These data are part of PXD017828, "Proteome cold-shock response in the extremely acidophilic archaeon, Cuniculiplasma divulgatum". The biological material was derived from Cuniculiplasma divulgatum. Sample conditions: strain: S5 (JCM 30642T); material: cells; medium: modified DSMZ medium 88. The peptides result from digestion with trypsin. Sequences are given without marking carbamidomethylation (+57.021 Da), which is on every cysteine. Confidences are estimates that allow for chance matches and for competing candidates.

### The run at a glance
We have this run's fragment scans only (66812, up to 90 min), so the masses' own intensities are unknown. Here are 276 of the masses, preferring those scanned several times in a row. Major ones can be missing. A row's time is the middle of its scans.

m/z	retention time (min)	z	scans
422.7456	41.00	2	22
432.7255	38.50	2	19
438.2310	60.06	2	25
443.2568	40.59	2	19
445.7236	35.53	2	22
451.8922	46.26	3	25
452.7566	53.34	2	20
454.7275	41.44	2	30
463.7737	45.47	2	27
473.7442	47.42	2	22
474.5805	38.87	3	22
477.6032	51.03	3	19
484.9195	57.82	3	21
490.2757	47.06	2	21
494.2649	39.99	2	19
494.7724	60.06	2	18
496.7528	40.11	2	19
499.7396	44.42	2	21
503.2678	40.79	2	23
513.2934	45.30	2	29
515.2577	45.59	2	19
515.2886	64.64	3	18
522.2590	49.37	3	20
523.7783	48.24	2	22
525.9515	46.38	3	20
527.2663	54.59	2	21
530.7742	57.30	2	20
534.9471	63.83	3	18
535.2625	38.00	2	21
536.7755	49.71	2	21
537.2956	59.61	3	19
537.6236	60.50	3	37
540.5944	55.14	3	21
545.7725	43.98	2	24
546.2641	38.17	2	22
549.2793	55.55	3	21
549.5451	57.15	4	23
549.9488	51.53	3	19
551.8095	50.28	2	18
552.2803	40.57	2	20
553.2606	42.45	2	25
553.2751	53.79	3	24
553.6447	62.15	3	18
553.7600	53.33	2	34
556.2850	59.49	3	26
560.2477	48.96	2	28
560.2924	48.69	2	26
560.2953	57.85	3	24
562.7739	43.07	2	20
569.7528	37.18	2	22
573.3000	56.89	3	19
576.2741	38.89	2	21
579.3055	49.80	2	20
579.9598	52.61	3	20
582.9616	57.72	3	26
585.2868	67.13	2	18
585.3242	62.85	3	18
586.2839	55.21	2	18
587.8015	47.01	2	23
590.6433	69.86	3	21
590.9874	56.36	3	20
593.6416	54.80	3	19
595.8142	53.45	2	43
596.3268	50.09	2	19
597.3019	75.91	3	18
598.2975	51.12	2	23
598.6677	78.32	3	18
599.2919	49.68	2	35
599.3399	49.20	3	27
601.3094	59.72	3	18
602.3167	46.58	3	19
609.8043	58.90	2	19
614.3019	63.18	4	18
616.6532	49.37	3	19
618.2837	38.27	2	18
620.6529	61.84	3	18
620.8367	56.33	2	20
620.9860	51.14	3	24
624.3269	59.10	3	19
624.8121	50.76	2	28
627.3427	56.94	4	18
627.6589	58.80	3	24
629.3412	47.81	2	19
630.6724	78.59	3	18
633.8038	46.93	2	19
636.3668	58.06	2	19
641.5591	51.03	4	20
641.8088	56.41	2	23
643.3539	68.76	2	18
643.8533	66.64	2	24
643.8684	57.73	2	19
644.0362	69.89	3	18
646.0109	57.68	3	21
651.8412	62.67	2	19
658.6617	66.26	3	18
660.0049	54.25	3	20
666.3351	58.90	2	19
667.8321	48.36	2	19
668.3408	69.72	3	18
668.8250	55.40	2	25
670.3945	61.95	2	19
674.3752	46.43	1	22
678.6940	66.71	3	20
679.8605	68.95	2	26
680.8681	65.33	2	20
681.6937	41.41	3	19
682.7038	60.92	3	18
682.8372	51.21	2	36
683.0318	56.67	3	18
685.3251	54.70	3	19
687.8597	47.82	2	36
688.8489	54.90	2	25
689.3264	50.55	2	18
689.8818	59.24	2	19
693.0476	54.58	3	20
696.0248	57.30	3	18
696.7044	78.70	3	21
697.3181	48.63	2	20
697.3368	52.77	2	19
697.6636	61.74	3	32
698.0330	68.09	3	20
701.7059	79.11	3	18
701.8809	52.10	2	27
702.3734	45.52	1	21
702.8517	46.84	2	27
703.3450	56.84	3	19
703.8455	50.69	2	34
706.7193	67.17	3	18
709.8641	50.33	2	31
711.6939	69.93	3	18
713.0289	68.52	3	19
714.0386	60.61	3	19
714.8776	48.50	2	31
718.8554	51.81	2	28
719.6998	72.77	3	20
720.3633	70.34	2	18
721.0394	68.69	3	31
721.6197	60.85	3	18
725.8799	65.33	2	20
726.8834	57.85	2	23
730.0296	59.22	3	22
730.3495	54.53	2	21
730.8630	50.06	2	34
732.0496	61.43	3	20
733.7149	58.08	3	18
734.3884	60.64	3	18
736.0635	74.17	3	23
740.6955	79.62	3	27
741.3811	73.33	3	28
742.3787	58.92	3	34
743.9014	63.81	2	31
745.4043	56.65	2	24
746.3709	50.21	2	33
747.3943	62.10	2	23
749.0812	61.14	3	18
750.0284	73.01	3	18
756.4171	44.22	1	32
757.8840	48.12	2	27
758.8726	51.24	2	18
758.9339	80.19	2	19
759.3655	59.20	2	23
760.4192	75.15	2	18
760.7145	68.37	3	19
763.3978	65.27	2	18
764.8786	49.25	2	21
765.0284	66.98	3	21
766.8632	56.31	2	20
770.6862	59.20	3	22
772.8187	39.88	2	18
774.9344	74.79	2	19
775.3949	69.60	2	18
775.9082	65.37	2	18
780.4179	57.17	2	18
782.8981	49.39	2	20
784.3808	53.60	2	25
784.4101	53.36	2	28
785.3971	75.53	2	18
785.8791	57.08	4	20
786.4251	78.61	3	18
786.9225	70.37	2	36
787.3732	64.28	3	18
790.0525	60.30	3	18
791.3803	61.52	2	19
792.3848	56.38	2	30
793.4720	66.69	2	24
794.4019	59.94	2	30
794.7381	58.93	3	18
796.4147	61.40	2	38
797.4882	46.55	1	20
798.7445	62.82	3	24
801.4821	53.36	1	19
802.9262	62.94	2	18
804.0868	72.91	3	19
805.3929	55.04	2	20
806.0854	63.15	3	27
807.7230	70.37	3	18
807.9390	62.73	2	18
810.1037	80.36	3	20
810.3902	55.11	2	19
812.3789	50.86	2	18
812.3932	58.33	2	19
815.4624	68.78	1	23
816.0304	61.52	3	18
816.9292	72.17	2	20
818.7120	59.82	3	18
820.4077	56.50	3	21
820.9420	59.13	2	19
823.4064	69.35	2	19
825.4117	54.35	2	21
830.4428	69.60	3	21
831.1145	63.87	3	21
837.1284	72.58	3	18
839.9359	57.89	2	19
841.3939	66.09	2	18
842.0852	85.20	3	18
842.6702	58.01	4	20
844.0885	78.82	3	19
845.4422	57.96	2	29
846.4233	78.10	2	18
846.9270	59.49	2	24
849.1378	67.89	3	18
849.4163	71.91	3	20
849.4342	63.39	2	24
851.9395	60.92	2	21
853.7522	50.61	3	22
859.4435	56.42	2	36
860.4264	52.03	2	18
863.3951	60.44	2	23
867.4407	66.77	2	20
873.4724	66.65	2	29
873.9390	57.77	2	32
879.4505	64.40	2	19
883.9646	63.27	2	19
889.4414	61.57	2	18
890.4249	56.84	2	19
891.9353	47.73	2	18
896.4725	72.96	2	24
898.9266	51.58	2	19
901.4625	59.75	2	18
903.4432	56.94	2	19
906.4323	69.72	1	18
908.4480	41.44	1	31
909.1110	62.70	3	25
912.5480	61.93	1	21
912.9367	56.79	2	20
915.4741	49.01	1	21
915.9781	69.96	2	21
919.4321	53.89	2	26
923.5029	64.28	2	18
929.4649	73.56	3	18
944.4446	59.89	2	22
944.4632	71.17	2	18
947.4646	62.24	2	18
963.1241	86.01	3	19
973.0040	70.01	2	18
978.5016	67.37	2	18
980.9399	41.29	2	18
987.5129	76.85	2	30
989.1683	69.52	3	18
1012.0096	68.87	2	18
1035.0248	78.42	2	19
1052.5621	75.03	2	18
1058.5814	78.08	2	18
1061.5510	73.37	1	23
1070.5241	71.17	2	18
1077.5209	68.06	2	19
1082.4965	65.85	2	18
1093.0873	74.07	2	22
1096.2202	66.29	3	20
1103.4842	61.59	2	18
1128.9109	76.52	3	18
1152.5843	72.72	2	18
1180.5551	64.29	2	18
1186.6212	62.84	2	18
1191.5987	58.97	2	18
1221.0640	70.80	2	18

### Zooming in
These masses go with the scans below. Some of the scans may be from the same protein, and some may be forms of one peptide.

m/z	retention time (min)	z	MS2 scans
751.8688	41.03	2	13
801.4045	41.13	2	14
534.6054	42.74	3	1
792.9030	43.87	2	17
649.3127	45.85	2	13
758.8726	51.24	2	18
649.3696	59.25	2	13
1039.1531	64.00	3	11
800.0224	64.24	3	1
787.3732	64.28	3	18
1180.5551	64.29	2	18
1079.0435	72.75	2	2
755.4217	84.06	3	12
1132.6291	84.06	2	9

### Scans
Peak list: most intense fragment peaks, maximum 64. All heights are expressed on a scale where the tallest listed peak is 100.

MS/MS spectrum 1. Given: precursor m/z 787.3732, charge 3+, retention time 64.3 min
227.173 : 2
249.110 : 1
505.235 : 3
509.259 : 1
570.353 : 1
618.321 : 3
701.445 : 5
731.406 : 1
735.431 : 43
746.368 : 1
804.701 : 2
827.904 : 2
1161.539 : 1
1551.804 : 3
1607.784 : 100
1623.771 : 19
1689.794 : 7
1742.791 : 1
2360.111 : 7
Proposed peptide: LQYVGEDPTDSGGYFIIGGSER [0.60]; alternatively other [0.40]
Peaks accounted for:
- 505.235: y5
- 618.321: y6
- 731.406: y7
- 1742.791: b16
- 2360.111: prec

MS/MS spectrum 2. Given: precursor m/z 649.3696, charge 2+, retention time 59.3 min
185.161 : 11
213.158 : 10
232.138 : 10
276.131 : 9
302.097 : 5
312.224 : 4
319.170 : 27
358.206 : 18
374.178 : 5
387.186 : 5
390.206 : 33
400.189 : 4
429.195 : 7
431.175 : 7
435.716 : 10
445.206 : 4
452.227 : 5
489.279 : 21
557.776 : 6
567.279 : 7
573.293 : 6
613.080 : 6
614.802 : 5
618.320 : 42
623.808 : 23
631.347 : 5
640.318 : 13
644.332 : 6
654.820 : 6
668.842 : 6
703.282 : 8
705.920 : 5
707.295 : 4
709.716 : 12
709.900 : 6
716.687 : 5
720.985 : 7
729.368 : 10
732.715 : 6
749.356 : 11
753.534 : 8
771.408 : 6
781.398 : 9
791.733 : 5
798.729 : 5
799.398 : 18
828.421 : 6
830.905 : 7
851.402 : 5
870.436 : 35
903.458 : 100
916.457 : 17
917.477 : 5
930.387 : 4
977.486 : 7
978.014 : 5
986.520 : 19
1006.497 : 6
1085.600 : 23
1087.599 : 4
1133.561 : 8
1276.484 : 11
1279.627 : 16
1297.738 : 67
Proposed peptide: VIVSLEDLAPNK [0.90]
Peaks accounted for:
- 185.161: a2
- 213.158: b2
- 312.224: b3
- 358.206: y3
- 640.318: y6-NH3
- 986.520: y9
- 1085.600: y10

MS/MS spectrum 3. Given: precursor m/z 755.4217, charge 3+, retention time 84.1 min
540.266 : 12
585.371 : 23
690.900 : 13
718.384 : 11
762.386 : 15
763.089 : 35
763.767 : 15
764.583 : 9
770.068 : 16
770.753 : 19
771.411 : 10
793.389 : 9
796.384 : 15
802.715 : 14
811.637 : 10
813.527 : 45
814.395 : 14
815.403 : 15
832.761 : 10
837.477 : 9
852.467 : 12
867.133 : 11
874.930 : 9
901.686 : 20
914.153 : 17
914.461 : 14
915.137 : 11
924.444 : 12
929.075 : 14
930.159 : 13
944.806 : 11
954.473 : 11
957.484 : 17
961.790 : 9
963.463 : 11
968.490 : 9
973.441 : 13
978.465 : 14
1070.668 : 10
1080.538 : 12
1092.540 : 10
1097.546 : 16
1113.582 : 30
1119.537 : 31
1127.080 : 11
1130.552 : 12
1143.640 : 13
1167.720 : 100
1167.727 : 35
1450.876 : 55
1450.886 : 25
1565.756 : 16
Proposed peptide: DGDINVSIPSVPGSIPLVILMK [0.60]; alternatively other [0.40]
Peaks accounted for:
- 796.384: b8-H2O
- 813.527: y7
- 814.395: b8
- 815.403: b8 13C
- 1070.668: y10
- 1097.546: b11
- 1167.720: y11
- 1450.876: y14

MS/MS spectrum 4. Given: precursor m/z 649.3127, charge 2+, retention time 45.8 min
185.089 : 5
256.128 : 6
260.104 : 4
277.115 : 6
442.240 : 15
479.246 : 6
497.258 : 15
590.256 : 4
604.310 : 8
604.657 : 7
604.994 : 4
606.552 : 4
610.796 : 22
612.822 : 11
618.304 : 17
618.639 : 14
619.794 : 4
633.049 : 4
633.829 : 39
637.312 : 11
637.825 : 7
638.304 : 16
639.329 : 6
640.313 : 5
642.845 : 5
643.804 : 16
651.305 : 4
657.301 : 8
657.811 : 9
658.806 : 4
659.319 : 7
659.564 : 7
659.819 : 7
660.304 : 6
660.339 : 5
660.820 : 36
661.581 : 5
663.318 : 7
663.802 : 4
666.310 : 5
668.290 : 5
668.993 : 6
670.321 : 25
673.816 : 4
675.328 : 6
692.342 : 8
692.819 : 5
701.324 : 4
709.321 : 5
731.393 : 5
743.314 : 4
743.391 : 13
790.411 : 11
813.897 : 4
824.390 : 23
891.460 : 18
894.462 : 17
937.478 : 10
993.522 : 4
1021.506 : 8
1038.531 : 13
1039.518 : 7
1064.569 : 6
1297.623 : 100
Proposed peptide: VCTLYGSNLDR [0.90]
Peaks accounted for:
- 260.104: b2
- 604.310: y5
- 637.312: b5
- 640.313: prec-H2O 2+
- 824.390: y7
- 937.478: y8
- 1021.506: y9-NH3
- 1038.531: y9
- 1297.623: prec

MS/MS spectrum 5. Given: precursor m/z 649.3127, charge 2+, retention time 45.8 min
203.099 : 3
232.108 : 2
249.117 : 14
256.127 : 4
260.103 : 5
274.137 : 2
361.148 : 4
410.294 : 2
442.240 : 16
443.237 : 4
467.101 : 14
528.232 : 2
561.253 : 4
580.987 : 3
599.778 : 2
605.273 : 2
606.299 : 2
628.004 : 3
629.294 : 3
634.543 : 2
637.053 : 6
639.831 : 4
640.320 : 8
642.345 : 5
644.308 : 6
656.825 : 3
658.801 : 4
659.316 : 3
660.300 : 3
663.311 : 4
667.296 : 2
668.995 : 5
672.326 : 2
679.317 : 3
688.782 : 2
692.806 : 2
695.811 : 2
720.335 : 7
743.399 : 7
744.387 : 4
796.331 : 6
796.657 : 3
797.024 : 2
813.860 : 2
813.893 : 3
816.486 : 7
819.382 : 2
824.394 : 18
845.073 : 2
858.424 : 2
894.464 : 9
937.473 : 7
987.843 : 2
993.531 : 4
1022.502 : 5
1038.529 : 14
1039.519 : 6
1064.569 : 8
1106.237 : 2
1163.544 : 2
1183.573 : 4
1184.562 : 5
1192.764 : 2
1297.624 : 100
The same precursor as scan 4 and at about the same time. Shared peaks include scan 4's b2, y7, y8 and y9.
Proposed peptide: VCTLYGSNLDR [0.90]
Peaks accounted for:
- 232.108: a2
- 260.103: b2
- 361.148: b3
- 599.778: y10 2+
- 640.320: prec-H2O 2+
- 644.308: y6-NH3
- 824.394: y7
- 937.473: y8
- 1038.529: y9
- 1297.624: prec

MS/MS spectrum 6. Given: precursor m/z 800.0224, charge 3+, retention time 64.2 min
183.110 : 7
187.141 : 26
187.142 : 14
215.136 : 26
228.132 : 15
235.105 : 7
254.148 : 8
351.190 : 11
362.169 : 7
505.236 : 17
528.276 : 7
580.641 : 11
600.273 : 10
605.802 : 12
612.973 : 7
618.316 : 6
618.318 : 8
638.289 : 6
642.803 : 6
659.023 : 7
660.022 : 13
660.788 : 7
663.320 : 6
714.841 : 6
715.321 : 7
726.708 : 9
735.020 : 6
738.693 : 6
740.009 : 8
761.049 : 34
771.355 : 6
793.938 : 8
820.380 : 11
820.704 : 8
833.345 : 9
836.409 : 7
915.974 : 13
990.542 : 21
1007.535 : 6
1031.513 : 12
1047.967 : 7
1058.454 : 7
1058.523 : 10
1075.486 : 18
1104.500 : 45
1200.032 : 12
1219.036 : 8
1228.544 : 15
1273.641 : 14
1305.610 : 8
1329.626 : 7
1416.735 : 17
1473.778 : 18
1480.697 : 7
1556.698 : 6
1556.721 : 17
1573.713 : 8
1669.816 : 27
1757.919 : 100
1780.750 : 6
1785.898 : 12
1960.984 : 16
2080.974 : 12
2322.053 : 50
Proposed peptide: LQYVGEDPTDSGGYFIIGGSER + a calcium ion in place of two protons (+37.947 Da) (site open) [0.40]; alternatively other [0.60]
Peaks accounted for:
- 505.236: y5
- 618.318: y6
- 1780.750: b16

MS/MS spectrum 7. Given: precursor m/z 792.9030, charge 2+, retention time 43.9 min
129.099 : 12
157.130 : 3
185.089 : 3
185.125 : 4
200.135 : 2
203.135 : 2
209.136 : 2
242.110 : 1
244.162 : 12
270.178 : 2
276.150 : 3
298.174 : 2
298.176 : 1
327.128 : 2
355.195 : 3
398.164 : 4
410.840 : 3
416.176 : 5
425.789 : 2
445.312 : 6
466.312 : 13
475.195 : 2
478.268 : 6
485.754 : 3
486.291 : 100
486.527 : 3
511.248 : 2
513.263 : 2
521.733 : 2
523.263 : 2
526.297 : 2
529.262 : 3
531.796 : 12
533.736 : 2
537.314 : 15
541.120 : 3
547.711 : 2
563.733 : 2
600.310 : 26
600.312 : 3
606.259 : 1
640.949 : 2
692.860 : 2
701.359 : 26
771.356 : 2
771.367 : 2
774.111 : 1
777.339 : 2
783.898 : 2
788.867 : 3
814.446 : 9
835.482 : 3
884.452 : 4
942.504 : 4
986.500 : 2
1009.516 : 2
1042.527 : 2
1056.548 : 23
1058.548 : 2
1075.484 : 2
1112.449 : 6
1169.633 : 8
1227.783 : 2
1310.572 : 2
Proposed peptide: EASGAINQITPQEAR [0.99]
Peaks accounted for:
- 327.128: b4-H2O
- 398.164: b5-H2O
- 416.176: b5
- 511.248: b6-H2O
- 529.262: b6
- 600.310: y5
- 692.860: y13 2+
- 701.359: y6
- 771.367: b8
- 783.898: prec-H2O 2+
- 814.446: y7
- 884.452: b9
- 942.504: y8
- 1056.548: y9
- 1169.633: y10

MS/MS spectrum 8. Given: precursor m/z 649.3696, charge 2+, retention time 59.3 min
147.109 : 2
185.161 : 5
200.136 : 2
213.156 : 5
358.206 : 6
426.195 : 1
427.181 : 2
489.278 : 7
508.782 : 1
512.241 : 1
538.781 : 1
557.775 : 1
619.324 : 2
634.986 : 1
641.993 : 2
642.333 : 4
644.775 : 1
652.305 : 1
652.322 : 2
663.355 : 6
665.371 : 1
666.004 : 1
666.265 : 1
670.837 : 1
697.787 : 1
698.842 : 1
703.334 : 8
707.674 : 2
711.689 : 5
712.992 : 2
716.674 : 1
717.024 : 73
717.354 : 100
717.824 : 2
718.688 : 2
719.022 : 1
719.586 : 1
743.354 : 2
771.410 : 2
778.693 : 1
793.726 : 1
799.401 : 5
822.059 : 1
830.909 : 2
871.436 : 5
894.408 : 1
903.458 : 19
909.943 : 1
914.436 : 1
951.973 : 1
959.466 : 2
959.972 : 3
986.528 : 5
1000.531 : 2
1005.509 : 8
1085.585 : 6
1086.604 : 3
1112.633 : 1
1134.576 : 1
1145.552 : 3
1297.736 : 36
The same precursor as scan 2 and at about the same time. Shared peaks include that scan's b2, y3, y9 and y10.
Proposed peptide: VIVSLEDLAPNK [0.90]
Peaks accounted for:
- 213.156: b2
- 358.206: y3
- 986.528: y9
- 1085.585: y10
- 1297.736: prec

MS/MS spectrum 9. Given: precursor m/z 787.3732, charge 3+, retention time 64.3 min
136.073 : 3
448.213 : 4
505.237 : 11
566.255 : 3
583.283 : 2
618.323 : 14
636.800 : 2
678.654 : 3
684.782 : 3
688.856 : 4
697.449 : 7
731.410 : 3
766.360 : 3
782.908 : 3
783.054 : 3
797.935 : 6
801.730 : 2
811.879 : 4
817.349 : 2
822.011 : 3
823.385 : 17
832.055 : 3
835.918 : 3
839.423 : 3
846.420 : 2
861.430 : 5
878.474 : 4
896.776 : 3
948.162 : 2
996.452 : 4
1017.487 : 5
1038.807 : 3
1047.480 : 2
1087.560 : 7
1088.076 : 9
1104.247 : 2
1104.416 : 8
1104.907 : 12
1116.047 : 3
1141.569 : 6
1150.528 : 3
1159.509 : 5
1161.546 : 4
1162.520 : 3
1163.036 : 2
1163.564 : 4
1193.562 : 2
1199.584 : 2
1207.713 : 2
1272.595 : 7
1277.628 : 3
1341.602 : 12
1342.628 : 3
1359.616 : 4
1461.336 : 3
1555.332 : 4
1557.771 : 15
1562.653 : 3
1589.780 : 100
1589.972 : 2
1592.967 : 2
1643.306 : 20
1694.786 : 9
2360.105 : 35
Proposed peptide: LQYVGEDPTDSGGYFIIGGSER [0.60]; alternatively other [0.40]
Peaks accounted for:
- 448.213: y4
- 505.237: y5
- 618.323: y6
- 731.410: y7
- 878.474: y8
- 2360.105: prec

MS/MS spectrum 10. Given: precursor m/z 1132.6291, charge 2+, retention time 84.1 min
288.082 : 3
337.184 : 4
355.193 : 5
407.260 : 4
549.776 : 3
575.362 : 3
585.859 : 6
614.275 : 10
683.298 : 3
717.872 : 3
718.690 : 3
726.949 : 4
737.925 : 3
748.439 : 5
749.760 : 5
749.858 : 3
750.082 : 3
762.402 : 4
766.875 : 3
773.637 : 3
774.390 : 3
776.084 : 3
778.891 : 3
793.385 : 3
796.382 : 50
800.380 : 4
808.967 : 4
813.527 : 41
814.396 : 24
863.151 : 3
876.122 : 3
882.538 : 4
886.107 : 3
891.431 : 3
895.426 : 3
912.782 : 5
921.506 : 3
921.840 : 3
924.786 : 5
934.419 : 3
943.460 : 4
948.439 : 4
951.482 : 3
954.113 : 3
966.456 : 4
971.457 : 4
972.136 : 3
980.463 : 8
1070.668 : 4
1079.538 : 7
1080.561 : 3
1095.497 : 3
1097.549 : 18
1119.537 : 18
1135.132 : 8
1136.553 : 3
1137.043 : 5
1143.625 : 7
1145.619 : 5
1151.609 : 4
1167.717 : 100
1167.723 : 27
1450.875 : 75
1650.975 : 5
Proposed peptide: DGDINVSIPSVPGSIPLVILMK [0.90]
Peaks accounted for:
- 288.082: b3
- 575.362: y11-H2O 2+
- 614.275: b6
- 683.298: b7-H2O
- 796.382: b8-H2O
- 813.527: y7
- 814.396: b8
- 980.463: b10-H2O
- 1070.668: y10
- 1079.538: b11-H2O
- 1097.549: b11
- 1167.717: y11
- 1450.875: y14
- 1650.975: y16

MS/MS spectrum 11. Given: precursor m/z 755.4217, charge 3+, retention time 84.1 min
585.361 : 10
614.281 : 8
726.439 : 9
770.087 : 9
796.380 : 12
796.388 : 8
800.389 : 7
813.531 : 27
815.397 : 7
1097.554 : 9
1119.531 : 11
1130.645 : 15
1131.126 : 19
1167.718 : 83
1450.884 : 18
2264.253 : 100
Same neutral mass as scan 10, in a different charge state and at about the same time. Shared peaks include that scan's b6, b11, y7, y11 and y14.
Proposed peptide: DGDINVSIPSVPGSIPLVILMK [0.60]; alternatively other [0.40]
Peaks accounted for:
- 614.281: b6
- 796.380: b8-H2O
- 813.531: y7
- 1097.554: b11
- 1167.718: y11
- 1450.884: y14

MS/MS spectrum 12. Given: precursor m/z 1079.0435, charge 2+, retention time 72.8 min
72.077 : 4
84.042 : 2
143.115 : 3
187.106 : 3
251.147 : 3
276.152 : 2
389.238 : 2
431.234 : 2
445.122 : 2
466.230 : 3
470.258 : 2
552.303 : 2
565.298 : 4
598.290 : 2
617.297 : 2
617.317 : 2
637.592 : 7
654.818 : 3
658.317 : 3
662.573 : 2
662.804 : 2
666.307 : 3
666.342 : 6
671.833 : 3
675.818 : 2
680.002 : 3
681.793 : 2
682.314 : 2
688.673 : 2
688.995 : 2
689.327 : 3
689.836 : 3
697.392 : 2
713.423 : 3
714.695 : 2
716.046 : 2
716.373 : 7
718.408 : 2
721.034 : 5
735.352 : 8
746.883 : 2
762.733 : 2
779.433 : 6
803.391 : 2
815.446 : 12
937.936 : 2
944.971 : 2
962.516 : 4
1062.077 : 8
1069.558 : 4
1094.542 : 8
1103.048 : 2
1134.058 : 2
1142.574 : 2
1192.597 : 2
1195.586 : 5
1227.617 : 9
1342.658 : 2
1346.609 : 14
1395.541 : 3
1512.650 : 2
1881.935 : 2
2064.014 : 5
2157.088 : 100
Proposed peptide: IHPPN[+0.9840]GVVFTEDAINYLEK [0.90]
Peaks accounted for:
- 251.147: b2
- 276.152: y2
- 389.238: y3
- 466.230: int(PPN[+0.9840]GV)
- 552.303: y4
- 565.298: int(PPN[+0.9840]GVV)
- 598.290: y10 2+
- 617.297: b6
- 666.342: y5
- 671.833: y11 2+
- 689.836: b13 2+
- 716.373: b7
- 779.433: y6
- 803.391: b15 2+
- 815.446: b8
- 944.971: y17-H2O 2+
- 962.516: b9
- 1094.542: y9
- 1192.597: b11
- 1195.586: y10
- 1342.658: y11
- 1881.935: b17
- 2157.088: prec

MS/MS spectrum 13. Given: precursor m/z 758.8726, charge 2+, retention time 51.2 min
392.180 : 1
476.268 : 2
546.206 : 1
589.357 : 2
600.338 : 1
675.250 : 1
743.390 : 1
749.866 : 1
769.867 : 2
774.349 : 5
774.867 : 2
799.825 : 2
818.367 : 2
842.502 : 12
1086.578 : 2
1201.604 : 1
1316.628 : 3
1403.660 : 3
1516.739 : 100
Proposed peptide: LSDDDEPGVITLDK [0.99]
Peaks accounted for:
- 546.206: b5
- 589.357: y5
- 675.250: b6
- 749.866: prec-H2O 2+
- 842.502: y8
- 1086.578: y10
- 1201.604: y11
- 1316.628: y12
- 1403.660: y13
- 1516.739: prec

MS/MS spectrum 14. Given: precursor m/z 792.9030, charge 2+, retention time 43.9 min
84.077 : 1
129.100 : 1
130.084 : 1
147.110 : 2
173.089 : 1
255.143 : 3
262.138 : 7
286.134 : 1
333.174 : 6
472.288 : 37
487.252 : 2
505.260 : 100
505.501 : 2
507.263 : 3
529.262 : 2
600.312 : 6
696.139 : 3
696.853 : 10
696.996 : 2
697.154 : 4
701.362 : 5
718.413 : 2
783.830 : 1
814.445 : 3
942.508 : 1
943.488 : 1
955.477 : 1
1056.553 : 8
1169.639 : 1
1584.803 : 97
Same precursor as scan 7 and at about the same time. The peaks in common include that scan's b6, y5, y6, y7, y8, y9 and y10.
Proposed peptide: EASGAINQITPQEAR [0.90]
Peaks accounted for:
- 529.262: b6
- 600.312: y5
- 701.362: y6
- 814.445: y7
- 942.508: y8
- 1056.553: y9
- 1169.639: y10
- 1584.803: prec

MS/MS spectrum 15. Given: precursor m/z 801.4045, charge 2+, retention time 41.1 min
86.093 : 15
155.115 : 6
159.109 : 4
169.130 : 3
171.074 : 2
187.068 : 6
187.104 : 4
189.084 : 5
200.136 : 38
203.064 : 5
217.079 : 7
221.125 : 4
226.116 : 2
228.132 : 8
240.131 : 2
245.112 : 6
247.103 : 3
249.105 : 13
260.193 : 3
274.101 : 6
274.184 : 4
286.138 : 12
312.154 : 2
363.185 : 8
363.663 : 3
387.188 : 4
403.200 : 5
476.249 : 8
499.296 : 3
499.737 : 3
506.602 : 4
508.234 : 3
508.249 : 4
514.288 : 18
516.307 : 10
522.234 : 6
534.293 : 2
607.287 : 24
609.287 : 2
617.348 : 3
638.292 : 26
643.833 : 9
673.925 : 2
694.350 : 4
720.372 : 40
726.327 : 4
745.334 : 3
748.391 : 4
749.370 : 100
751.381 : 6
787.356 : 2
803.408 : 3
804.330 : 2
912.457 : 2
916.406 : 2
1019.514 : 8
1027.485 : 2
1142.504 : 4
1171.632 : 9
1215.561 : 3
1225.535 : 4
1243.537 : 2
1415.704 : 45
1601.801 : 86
Proposed peptide: VSEDGIEREPETIK [0.90]
Peaks accounted for:
- 187.104: b2
- 260.193: y2
- 508.234: b9 2+
- 643.833: y11 2+
- 1171.632: y10
- 1415.704: y12
- 1601.801: prec

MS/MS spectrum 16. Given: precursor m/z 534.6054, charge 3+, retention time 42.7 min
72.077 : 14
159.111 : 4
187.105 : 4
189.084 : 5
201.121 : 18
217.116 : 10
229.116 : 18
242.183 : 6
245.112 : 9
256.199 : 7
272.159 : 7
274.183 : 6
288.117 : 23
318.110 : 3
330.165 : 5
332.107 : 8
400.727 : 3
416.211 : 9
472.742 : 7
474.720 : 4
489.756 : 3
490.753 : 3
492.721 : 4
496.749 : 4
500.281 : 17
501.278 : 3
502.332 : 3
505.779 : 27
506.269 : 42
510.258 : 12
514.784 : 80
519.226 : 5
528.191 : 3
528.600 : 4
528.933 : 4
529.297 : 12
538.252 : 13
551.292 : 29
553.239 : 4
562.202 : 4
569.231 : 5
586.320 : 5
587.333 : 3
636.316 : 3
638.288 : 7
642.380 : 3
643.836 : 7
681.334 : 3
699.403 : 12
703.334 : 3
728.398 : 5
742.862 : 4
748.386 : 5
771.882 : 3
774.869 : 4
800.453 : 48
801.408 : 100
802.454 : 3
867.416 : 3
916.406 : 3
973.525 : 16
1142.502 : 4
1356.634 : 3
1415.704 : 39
Same neutral mass as scan 15, in a different charge state, but 2 min later. The peaks in common include scan 15's b2, y11 2+ and y12.
Proposed peptide: VSEDGIEREPETIK [0.90]
Peaks accounted for:
- 159.111: a2
- 187.105: b2
- 528.600: prec-H2O 3+
- 528.933: prec-NH3 3+
- 586.320: y10 2+
- 587.333: y5
- 643.836: y11 2+
- 742.862: y13-H2O 2+
- 801.408: prec 2+
- 1415.704: y12

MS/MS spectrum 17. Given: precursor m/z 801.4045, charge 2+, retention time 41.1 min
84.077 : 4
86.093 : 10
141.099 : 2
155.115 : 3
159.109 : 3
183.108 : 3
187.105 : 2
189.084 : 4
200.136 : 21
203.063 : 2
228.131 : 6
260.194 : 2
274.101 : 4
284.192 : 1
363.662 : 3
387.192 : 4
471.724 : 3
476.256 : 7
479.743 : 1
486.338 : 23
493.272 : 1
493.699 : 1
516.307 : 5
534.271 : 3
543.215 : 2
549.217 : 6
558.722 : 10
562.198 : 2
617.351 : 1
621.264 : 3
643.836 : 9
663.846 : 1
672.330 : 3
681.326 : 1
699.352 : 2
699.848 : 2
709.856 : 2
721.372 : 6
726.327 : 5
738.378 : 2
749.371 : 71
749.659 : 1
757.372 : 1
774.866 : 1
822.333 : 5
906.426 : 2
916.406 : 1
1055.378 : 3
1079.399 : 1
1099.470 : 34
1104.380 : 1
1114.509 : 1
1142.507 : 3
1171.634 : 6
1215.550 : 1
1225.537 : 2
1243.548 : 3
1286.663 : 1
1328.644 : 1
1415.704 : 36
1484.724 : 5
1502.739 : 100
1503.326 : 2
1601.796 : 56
Same precursor as scan 15 and at about the same time. Shared peaks include that scan's y2, y10, y11 2+ and y12.
Proposed peptide: VSEDGIEREPETIK [0.90]
Peaks accounted for:
- 260.194: y2
- 643.836: y11 2+
- 699.352: y6-NH3
- 699.848: y12-NH3 2+
- 1171.634: y10
- 1286.663: y11
- 1415.704: y12
- 1484.724: y13-H2O
- 1502.739: y13
- 1601.796: prec

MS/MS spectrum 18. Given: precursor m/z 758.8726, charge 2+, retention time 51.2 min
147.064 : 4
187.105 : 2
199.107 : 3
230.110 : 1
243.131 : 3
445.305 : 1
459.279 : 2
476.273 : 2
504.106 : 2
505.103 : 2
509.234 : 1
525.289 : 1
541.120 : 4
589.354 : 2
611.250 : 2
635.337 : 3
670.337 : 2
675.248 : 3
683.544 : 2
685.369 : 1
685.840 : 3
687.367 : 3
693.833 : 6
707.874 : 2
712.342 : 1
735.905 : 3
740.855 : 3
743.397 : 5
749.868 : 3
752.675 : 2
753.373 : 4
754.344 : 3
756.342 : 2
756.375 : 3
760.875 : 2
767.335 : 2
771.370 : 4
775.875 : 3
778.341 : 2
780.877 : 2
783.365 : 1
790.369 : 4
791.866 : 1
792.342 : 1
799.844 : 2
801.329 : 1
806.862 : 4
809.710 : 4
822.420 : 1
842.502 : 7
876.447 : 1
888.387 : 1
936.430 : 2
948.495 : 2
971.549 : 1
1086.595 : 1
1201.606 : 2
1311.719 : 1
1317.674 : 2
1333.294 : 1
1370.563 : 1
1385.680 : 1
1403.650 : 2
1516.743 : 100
The same precursor as scan 13 and at about the same time. Shared peaks include scan 13's b6, y5, y8, y11 and y13.
Proposed peptide: LSDDDEPGVITLDK [0.90]
Peaks accounted for:
- 476.273: y4
- 589.354: y5
- 675.248: b6
- 749.868: prec-H2O 2+
- 842.502: y8
- 971.549: y9
- 1201.606: y11
- 1403.650: y13
- 1516.743: prec

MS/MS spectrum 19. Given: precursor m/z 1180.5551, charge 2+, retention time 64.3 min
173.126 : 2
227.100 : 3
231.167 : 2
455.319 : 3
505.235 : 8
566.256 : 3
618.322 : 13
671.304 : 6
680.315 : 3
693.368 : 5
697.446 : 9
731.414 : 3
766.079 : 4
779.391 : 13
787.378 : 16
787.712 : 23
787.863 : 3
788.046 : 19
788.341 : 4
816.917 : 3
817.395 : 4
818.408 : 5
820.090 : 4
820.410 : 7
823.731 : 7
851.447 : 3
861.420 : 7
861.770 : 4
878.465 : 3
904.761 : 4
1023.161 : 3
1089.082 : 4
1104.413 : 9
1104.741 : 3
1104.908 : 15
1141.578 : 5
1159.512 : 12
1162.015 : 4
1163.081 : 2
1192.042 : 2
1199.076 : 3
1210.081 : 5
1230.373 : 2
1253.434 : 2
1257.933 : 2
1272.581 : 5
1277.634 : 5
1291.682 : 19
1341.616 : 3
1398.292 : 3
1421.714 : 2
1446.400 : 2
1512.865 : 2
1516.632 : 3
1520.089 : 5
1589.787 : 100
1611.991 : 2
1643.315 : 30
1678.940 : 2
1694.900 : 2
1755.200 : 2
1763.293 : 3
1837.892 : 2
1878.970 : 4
Proposed peptide: LQYVGEDPTDSGGYFIIGGSER [0.60]; alternatively other [0.40]
Peaks accounted for:
- 505.235: y5
- 618.322: y6
- 731.414: y7
- 787.378: b7-H2O
- 788.341: b7-NH3
- 878.465: y8
- 1837.892: b17-H2O

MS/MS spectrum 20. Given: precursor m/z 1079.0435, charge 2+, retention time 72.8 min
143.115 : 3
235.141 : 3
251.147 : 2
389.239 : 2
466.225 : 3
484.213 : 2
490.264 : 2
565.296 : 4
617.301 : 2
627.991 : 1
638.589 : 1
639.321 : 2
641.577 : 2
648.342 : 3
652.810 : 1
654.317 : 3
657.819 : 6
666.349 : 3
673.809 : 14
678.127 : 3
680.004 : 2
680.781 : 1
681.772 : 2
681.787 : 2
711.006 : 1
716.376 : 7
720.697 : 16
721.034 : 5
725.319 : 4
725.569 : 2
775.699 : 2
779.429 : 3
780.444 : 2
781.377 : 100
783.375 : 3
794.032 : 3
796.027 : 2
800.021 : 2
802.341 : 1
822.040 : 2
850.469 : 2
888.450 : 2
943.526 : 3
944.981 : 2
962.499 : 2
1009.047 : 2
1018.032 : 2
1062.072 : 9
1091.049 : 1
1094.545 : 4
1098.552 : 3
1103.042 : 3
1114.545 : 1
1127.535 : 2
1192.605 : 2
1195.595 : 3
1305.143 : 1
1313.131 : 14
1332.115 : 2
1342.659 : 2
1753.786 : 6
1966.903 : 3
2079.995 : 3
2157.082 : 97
The same precursor as scan 12 and at about the same time. Recurring here: that scan's b9, b11, y3, y5, y6, y9, y10 and y11.
Proposed peptide: IHPPN[+0.9840]GVVFTEDAINYLEK [0.80]; alternatively other [0.20]
Peaks accounted for:
- 251.147: b2
- 389.239: y3
- 617.301: b6
- 648.342: y5-H2O
- 654.317: b12 2+
- 666.349: y5
- 716.376: b7
- 779.429: y6
- 850.469: y7
- 944.981: y17-H2O 2+
- 962.499: b9
- 1094.545: y9
- 1192.605: b11
- 1195.595: y10
- 1342.659: y11
- 2157.082: prec

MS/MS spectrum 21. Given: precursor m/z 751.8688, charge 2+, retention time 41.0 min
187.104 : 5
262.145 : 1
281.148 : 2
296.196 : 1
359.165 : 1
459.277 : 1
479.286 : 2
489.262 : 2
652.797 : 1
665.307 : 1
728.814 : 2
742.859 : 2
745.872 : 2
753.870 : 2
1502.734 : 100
Proposed peptide: SEDGIEREPETIK [0.25]; alternatively other [0.75]
Peaks accounted for:
- 742.859: prec-H2O 2+
- 1502.734: prec

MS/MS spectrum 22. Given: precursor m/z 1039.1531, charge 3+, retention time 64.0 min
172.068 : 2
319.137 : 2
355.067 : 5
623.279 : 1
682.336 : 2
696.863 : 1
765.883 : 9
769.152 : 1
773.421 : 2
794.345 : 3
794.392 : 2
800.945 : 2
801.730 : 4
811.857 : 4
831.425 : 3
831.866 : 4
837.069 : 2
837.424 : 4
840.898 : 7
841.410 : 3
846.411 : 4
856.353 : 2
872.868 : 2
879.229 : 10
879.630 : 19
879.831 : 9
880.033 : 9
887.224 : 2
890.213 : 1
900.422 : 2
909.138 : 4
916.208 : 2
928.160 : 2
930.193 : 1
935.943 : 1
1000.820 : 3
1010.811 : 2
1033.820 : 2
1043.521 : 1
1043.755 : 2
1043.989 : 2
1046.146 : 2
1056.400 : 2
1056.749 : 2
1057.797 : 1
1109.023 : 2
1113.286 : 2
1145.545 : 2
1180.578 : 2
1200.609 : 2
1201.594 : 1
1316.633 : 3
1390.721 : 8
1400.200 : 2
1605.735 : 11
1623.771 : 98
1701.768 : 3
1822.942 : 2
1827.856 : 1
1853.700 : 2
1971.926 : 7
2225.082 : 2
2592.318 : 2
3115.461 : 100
Proposed peptide: NESIVNHQIDSMNAFVATPDNPDSLMQK [0.60]; alternatively other [0.40]
Peaks accounted for:
- 794.392: b7
- 900.422: b16 2+
- 935.943: b17 2+
- 1316.633: y12
- 1971.926: b18
- 3115.461: prec

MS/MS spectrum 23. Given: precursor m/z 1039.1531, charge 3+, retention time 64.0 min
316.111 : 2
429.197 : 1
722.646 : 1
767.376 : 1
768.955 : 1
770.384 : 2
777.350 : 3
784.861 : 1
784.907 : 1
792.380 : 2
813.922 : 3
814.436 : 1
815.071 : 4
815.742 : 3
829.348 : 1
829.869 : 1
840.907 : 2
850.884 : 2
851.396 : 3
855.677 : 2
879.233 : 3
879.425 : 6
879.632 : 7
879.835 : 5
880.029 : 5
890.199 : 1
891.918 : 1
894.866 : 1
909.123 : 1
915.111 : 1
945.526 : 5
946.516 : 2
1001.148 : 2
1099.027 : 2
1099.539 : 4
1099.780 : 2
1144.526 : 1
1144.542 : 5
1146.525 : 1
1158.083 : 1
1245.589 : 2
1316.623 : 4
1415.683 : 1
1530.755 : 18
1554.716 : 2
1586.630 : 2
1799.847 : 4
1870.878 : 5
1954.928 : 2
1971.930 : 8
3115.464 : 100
Proposed peptide: NESIVNHQIDSMNAFVATPDNPDSLMQK [0.60]; alternatively other [0.40]
Peaks accounted for:
- 777.350: b14 2+
- 850.884: b15 2+
- 891.918: b16-NH3 2+
- 1144.526: y10
- 1245.589: y11
- 1316.623: y12
- 1415.683: y13
- 1799.847: b16
- 1870.878: b17
- 1954.928: b18-NH3
- 1971.930: b18
- 3115.464: prec

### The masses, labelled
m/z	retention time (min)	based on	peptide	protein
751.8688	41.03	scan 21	SEDGIEREPETIK (only a guess)	DNA-directed RNA polymerase subunit beta (A0A1N5VUX4), if the peptide is right
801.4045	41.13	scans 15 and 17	VSEDGIEREPETIK	DNA-directed RNA polymerase subunit beta (A0A1N5VUX4)
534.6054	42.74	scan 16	VSEDGIEREPETIK	DNA-directed RNA polymerase subunit beta (A0A1N5VUX4)
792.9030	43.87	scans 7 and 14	EASGAINQITPQEAR	DNA-directed RNA polymerase subunit beta (A0A1N5VUX4)
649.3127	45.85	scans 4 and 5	VCTLYGSNLDR	DNA-directed RNA polymerase subunit beta (A0A1N5VUX4)
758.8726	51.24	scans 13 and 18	LSDDDEPGVITLDK	DNA-directed RNA polymerase subunit beta (A0A1N5VUX4)
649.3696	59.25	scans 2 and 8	VIVSLEDLAPNK	DNA-directed RNA polymerase subunit beta (A0A1N5VUX4)
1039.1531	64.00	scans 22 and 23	NESIVNHQIDSMNAFVATPDNPDSLMQK (uncertain)	DNA-directed RNA polymerase subunit beta (A0A1N5VUX4), if the peptide is right
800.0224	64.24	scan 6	LQYVGEDPTDSGGYFIIGGSER and a calcium ion in place of two protons (+37.947 Da), position not fixed by the fragments (only a guess)	DNA-directed RNA polymerase subunit beta (A0A1N5VUX4), if the peptide is right
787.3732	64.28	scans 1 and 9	LQYVGEDPTDSGGYFIIGGSER (uncertain)	DNA-directed RNA polymerase subunit beta (A0A1N5VUX4), if the peptide is right
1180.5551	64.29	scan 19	LQYVGEDPTDSGGYFIIGGSER (uncertain)	DNA-directed RNA polymerase subunit beta (A0A1N5VUX4), if the peptide is right
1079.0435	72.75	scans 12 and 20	IHPPN[+0.9840]GVVFTEDAINYLEK	DNA-directed RNA polymerase subunit beta (A0A1N5VUX4)
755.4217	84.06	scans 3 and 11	DGDINVSIPSVPGSIPLVILMK (uncertain)	DNA-directed RNA polymerase subunit beta (A0A1N5VUX4), if the peptide is right
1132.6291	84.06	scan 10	DGDINVSIPSVPGSIPLVILMK	DNA-directed RNA polymerase subunit beta (A0A1N5VUX4)

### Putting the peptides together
- Scans 2, 4, 5, 7, 8, 10, 12, 13, 14, 15, 16, 17 and 18: 7 peptides of DNA-directed RNA polymerase subunit beta (CSP5_1522, A0A1N5VUX4). These scans cover residues 45-58, 94-108, 124-137, 149-159, 203-214, 250-271 and 307-325 of its 1200 residues. Scans 1, 3, 6, 9, 11, 19, 20, 21, 22 and 23 may belong here too.